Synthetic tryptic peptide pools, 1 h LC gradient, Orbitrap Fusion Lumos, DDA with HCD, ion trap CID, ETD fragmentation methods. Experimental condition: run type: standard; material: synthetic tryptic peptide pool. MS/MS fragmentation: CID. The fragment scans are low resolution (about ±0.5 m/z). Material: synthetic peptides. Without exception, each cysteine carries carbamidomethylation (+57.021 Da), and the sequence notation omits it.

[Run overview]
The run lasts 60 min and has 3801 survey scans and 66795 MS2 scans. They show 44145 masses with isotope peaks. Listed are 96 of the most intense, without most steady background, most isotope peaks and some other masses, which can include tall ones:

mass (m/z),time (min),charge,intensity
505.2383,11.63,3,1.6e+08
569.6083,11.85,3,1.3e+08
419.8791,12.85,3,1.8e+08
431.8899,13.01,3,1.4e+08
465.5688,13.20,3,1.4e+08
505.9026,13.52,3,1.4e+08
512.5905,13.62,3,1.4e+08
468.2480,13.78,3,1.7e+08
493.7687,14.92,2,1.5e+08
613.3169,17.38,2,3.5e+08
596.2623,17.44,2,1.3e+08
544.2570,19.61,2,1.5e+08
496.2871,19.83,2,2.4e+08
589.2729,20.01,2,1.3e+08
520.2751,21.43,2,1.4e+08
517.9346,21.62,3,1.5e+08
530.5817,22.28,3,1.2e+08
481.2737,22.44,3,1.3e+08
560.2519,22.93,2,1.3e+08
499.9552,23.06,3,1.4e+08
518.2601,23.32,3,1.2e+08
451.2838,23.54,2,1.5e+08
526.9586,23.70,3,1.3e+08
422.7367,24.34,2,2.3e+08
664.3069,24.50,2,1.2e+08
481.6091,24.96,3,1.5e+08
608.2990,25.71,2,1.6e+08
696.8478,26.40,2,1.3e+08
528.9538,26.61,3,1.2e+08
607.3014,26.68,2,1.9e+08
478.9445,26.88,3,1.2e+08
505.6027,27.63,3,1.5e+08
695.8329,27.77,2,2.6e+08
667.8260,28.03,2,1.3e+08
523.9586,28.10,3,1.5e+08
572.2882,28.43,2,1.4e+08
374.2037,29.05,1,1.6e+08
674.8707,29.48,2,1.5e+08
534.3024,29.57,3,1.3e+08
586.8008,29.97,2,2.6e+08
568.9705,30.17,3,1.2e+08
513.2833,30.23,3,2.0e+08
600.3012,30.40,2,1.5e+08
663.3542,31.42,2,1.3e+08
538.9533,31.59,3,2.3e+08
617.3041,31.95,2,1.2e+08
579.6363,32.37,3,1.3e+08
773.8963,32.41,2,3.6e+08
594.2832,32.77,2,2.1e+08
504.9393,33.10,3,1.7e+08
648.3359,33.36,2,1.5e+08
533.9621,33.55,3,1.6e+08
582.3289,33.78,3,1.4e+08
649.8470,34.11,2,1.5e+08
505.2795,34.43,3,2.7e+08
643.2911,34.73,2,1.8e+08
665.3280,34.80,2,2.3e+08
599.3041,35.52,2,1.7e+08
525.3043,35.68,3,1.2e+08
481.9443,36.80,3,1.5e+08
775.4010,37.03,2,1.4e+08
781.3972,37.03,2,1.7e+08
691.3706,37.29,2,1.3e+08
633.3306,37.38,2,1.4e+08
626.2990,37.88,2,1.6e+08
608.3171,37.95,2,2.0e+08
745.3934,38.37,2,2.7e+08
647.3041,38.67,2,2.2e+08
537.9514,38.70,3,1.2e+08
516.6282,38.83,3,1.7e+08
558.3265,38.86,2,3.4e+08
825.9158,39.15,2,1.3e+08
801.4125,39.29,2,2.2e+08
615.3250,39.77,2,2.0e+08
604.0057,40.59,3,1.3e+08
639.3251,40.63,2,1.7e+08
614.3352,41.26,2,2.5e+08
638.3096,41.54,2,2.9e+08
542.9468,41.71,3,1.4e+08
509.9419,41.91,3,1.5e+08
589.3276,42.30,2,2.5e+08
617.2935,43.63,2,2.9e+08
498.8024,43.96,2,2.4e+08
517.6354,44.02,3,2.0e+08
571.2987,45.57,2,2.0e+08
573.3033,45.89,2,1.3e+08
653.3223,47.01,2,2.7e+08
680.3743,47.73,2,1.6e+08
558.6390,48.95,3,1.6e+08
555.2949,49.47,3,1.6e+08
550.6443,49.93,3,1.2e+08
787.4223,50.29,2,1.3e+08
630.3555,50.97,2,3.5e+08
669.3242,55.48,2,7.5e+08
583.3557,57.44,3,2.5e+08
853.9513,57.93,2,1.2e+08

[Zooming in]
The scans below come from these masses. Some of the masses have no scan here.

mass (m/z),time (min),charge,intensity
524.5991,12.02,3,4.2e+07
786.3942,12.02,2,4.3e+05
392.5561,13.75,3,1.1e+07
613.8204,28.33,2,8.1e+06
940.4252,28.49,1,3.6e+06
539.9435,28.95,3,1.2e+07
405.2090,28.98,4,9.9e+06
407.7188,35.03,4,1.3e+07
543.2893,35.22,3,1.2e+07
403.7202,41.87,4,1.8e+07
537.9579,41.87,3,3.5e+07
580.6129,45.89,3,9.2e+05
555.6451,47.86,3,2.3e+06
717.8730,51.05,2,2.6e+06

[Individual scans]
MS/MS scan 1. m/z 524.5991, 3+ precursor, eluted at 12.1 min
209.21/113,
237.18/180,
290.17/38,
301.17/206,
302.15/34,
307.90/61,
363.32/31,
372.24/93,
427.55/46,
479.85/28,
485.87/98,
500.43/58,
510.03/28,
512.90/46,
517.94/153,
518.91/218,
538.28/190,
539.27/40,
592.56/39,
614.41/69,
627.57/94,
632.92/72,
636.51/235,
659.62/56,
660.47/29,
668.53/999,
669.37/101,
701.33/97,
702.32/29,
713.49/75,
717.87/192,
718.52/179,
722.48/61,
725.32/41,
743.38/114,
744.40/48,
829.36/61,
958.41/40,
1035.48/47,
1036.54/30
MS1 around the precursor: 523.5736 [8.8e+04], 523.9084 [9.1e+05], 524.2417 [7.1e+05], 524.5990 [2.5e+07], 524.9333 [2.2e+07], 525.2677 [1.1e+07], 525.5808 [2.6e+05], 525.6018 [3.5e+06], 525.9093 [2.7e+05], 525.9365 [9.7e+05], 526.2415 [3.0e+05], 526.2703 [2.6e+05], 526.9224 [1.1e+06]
Possible identities:
  HVATEYQENKAPGK [confident, 99%]
Ions assigned:
668.53  y12++
636.51  b11++
518.91  precursor-H2O+++
301.17  y3
717.87  y13++
538.28  b5
237.18  b2
517.94  y9++
743.38  y7
209.21  a2
701.33  b6
627.57  b11-H2O++
372.24  y4
713.49  b13++
632.92  y11++
614.41  y6
307.90  y6++
829.36  b7
500.43  y5
744.40  y7 iso1
958.41  b8
539.27  b5 iso1
290.17  b3-H2O
363.32  y7-H2O++
702.32  b6 iso1
479.85  b8++

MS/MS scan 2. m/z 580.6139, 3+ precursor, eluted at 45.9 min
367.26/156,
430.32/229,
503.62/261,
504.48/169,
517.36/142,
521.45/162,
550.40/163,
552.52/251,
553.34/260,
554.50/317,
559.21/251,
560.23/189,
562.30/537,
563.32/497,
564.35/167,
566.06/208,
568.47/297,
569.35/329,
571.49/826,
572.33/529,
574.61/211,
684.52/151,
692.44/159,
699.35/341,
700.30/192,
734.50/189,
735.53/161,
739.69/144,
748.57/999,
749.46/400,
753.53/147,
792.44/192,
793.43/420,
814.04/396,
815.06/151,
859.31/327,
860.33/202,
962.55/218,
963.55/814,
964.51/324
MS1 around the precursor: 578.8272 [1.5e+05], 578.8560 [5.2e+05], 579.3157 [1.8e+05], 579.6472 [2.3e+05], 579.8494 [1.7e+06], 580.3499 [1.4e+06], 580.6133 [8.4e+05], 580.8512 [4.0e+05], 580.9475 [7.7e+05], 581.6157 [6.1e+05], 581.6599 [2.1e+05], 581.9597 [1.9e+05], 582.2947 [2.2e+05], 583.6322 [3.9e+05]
Possible identities:
  LMKFLTFCMEYEK [confident, 99%]
Ions assigned:
748.57  y11++
814.04  y12++
699.35  y5
859.31  y6
554.50  y8++
568.47  y4
503.62  y7++
430.32  y6++
860.33  y6 iso1
700.30  y5 iso1
734.50  b6
521.45  b8++
684.52  y10++

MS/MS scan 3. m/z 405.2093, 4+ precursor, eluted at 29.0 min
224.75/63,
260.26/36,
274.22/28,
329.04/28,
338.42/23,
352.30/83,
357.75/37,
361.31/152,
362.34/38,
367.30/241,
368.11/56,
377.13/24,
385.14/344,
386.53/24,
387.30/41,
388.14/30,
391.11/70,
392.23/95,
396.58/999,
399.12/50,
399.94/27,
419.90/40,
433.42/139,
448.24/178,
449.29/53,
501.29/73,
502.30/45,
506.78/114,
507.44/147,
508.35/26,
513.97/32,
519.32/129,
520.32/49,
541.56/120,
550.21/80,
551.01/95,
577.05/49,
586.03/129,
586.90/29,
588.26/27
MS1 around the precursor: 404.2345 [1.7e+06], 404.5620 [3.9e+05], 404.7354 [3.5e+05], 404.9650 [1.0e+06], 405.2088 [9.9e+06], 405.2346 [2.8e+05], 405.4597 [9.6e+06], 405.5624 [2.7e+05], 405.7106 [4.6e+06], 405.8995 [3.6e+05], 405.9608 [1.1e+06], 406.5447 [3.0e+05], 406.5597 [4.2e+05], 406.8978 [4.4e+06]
Possible identities:
  KGIHEWNFSASSVR [fairly confident, 90%]
Ions assigned:
367.30  b9+++ or b6-H2O++
448.24  y4
361.31  y3
433.42  b7++
586.03  b10++
519.32  y5
541.56  b9-H2O++
506.78  b8++
449.29  y4 iso1
520.32  y5 iso1
362.34  y3 iso1
274.22  y2

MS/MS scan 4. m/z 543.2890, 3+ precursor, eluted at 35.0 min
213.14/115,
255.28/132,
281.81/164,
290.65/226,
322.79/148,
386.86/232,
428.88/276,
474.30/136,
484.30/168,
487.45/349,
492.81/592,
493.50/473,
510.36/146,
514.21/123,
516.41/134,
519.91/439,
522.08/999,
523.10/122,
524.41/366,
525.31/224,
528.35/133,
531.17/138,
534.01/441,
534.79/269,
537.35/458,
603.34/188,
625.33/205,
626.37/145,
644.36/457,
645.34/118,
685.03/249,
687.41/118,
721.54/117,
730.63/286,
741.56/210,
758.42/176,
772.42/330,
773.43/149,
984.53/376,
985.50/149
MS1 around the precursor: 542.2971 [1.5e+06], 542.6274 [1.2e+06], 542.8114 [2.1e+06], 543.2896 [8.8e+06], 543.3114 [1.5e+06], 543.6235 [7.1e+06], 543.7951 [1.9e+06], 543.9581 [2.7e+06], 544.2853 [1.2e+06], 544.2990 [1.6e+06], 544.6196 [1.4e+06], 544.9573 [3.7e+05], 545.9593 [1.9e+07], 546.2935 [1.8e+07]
Possible identities:
  APKISM[Oxidation]PDFDLHLK [confident, 99%]
Ions assigned:
492.81  y8++
537.35  precursor-H2O+++
644.36  b6
519.91  y13+++
984.53  y8
487.45  y12+++
772.42  y6
730.63  y12++
428.88  b8++
685.03  b12++
386.86  y6++
741.56  b13++ or b7
625.33  y5
773.43  y6 iso1
322.79  b6++
510.36  y4
645.34  b6 iso1
721.54  y12-H2O++

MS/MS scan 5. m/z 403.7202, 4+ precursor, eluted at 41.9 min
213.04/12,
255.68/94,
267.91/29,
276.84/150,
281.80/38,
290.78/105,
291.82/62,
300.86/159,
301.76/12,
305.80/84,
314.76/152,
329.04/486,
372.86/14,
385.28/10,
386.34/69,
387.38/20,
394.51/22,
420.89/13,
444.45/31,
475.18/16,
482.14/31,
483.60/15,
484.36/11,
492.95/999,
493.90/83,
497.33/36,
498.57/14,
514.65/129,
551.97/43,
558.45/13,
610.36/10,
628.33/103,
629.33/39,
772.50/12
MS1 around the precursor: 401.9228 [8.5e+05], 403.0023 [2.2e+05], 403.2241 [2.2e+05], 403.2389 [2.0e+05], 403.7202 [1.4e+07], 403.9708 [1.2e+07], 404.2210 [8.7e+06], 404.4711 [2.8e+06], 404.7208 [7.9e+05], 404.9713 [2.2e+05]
Compared with scan 4, this peptide measures about 15.99 Da lighter. Shared peaks include scan 4's y8++. Moved by the same mass, divided by the ion's charge: that scan's b6 to 628.33, b6++ to 314.76, y12+++ to 482.14, y13+++ to 514.65.
Possible identities:
  APKISMPDFDLHLK [confident, 99%]
Ions assigned:
492.95  y8++
329.04  y8+++
314.76  b6++
514.65  y13+++
628.33  b6
255.68  y4++
305.80  b6-H2O++
551.97  b10++
629.33  b6 iso1
497.33  b5
444.45  y7++
482.14  y12+++

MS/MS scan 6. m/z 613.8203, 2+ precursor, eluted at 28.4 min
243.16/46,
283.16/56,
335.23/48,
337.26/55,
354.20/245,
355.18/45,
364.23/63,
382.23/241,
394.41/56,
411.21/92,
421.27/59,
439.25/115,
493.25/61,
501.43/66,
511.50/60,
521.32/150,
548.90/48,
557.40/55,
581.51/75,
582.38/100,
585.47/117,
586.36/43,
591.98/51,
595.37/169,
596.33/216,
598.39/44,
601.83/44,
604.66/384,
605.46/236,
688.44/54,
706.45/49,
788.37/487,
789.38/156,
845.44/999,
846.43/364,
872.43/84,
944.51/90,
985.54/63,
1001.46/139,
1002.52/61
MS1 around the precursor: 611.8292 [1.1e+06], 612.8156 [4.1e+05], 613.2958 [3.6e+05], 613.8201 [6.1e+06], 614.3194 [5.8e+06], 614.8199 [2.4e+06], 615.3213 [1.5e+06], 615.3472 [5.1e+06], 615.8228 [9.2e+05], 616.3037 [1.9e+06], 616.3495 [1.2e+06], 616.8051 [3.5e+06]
Possible identities:
  GPAGVGPGLSVCR [confident, 99%]
Ions assigned:
845.44  y8
788.37  y7
604.66  precursor-H2O++
846.43  y8 iso1
354.20  a5
382.23  b5
789.38  y7 iso1
521.32  y4
1001.46  y10
585.47  y12++
439.25  b6
411.21  a6
944.51  y9
501.43  y10++
364.23  b5-H2O
1002.52  y10 iso1
421.27  b6-H2O
283.16  b4
688.44  b9-H2O
706.45  b9
335.23  y2

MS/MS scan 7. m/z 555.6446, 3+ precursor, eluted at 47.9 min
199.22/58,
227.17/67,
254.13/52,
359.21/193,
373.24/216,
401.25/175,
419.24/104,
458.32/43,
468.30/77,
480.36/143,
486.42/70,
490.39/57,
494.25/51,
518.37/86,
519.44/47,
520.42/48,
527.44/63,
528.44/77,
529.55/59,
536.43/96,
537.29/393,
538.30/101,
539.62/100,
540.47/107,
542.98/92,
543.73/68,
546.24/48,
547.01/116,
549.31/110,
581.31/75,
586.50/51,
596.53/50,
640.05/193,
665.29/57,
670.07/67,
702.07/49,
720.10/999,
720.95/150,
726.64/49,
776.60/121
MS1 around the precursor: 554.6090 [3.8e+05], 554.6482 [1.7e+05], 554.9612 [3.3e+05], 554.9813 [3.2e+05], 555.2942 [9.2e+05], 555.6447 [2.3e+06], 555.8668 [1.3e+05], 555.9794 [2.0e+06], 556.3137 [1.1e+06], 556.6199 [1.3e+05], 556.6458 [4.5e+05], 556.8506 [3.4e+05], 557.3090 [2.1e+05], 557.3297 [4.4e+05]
Possible identities:
  ILCSLVERISGYVR [confident, 99%]
Ions assigned:
720.10  y12++
359.21  a3
640.05  y11++
480.36  y12+++
776.60  y13++
419.24  y3-H2O
539.62  y9++
542.98  b9++
581.31  y5
486.42  b8++
227.17  b2
199.22  a2
490.39  y8++
494.25  y4
586.50  b10++
596.53  y10++

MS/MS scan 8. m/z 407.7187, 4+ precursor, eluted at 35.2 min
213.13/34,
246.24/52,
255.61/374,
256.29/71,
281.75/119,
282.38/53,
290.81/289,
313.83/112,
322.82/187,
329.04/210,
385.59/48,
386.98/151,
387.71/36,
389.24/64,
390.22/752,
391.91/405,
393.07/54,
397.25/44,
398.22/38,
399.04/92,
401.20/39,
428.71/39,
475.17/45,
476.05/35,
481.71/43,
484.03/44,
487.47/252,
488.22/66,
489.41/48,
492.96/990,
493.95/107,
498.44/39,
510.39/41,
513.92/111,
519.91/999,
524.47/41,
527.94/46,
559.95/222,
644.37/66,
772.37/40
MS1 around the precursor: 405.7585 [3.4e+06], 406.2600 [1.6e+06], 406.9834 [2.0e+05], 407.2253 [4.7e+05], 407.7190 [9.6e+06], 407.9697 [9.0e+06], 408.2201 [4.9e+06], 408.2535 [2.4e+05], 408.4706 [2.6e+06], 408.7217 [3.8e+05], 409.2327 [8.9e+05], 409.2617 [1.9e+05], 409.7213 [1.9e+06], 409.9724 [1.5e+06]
Same neutral mass as scan 4, at another charge and at about the same time. The peaks in common include that scan's b6++, b8++, y4, y6, y6++, y8++, y12+++ and y13+++.
Possible identities:
  APKISM[Oxidation]PDFDLHLK [fairly confident, 90%]
Ions assigned:
519.91  y13+++
492.96  y8++
255.61  y4++
487.47  y12+++
559.95  b10++
329.04  y8+++
322.82  b6++
386.98  y6++
644.37  b6
397.25  y3
510.39  y4
772.37  y6
428.71  b8++

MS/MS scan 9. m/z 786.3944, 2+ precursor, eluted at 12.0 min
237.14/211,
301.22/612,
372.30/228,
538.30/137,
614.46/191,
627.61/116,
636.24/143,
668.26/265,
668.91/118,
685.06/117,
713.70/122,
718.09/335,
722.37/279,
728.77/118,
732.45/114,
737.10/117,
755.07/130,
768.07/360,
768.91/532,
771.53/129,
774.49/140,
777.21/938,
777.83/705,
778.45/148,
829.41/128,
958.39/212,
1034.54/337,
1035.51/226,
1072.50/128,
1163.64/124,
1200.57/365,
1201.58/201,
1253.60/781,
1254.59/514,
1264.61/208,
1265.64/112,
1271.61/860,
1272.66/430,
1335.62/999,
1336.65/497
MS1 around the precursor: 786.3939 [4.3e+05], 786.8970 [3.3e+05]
The same neutral mass as scan 1, at another charge and at about the same time. Recurring here: that scan's b5, b7, b8, y3, y4, y6, y12++ and y13++.
Possible identities:
  HVATEYQENKAPGK [confident, 99%]
Ions assigned:
1335.62  y12
777.21  precursor-H2O++
1271.61  b11
1253.60  b11-H2O
301.22  y3
1254.59  b11-H2O iso1
1336.65  y12 iso1
1272.66  b11 iso1
1200.57  b10
1034.54  y9
718.09  y13++
668.26  y12++
372.30  y4
1035.51  y9 iso1
958.39  b8
237.14  b2
1264.61  y11
1201.58  b10 iso1
614.46  y6
538.30  b5
1072.50  b9
829.41  b7
1163.64  y10
685.06  b12++
1265.64  y11 iso1

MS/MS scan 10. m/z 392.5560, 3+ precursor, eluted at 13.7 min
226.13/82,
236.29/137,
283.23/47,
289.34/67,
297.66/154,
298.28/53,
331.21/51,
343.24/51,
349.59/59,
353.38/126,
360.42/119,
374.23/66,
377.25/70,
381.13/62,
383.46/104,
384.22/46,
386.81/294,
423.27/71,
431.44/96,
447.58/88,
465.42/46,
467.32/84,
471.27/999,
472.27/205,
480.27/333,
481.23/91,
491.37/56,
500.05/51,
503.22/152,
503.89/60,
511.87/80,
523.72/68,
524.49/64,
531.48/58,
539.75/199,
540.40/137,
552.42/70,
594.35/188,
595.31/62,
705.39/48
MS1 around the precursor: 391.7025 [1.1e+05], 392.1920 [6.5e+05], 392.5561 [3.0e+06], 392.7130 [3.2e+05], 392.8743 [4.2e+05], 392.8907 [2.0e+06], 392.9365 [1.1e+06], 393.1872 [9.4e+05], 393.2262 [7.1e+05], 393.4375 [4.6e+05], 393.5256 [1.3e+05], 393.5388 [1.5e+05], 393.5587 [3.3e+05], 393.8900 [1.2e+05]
Possible identities:
  PPEVGPQPARK [confident, 99%]
Ions assigned:
471.27  y4
480.27  b5
386.81  precursor-H2O+++
472.27  y4 iso1
539.75  y10++
236.29  y4++
353.38  b7++
360.42  y10+++
481.23  b5 iso1
423.27  b4
377.25  y7++
289.34  b6++
374.23  y3
491.37  y9++
705.39  b7

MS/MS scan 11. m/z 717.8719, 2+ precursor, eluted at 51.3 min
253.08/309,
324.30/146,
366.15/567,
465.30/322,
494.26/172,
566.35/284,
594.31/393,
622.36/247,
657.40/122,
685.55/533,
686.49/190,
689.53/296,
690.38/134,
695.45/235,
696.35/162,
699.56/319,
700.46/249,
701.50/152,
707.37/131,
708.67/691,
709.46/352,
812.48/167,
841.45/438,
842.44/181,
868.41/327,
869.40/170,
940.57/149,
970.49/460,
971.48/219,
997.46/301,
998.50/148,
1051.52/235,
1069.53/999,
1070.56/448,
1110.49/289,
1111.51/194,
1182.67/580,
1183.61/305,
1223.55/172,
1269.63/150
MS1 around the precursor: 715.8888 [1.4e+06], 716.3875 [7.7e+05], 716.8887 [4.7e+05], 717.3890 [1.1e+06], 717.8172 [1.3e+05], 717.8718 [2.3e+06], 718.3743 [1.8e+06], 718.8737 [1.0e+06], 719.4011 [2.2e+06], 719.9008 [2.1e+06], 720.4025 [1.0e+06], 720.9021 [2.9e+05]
Possible identities:
  EIEDKILEVLSM[Oxidation] [confident, 99%]
Ions assigned:
1069.53  b9
708.67  precursor-H2O++
1182.67  b10
366.15  y3
970.49  b8
1070.56  b9 iso1
841.45  b7
594.31  y5
465.30  y4
253.08  y2
1183.61  b10 iso1
1051.52  b9-H2O
971.48  b8 iso1
842.44  b7 iso1
1269.63  b11
707.37  y6

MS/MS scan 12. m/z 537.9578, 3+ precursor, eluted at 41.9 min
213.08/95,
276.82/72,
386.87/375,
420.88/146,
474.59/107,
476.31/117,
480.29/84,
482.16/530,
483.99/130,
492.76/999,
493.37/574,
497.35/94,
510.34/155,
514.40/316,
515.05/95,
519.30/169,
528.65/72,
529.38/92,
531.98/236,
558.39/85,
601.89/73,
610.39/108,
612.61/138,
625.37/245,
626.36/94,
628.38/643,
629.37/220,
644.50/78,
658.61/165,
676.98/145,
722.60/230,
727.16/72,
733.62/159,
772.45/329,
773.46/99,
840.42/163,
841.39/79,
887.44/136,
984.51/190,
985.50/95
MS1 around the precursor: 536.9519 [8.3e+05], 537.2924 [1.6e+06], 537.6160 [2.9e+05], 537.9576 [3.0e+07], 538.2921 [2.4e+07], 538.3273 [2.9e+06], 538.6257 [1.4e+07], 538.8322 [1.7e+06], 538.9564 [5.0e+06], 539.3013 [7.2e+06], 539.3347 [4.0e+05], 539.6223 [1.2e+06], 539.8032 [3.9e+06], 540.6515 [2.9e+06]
Same neutral mass as scan 5, at another charge and at about the same time. Shared peaks include that scan's b5, b6, y8++, y12+++ and y13+++.
Possible identities:
  APKISMPDFDLHLK [confident, 99%]
Ions assigned:
492.76  y8++
628.38  b6
482.16  y12+++
386.87  y6++
772.45  y6
514.40  y13+++
625.37  y5
531.98  precursor-H2O+++
722.60  y12++
629.37  b6 iso1
984.51  y8
658.61  y11++
840.42  b8
733.62  b13++
510.34  y4
420.88  b8++
676.98  b12++
887.44  y7
610.39  b6-H2O
773.46  y6 iso1
985.50  y8 iso1
497.35  b5
626.36  y5 iso1
558.39  y9++
480.29  b5-NH3
841.39  b8 iso1
601.89  y10++

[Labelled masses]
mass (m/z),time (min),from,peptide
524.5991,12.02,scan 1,HVATEYQENKAPGK
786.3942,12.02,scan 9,HVATEYQENKAPGK
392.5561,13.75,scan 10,PPEVGPQPARK
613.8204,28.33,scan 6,GPAGVGPGLSVCR
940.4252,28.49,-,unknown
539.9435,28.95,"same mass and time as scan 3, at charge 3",KGIHEWNFSASSVR
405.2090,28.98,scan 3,KGIHEWNFSASSVR
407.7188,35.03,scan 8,APKISM[Oxidation]PDFDLHLK
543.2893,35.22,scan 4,APKISM[Oxidation]PDFDLHLK
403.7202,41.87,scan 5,APKISMPDFDLHLK
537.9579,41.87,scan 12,APKISMPDFDLHLK
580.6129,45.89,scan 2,LMKFLTFCMEYEK
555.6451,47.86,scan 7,ILCSLVERISGYVR
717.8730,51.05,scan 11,EIEDKILEVLSM[Oxidation]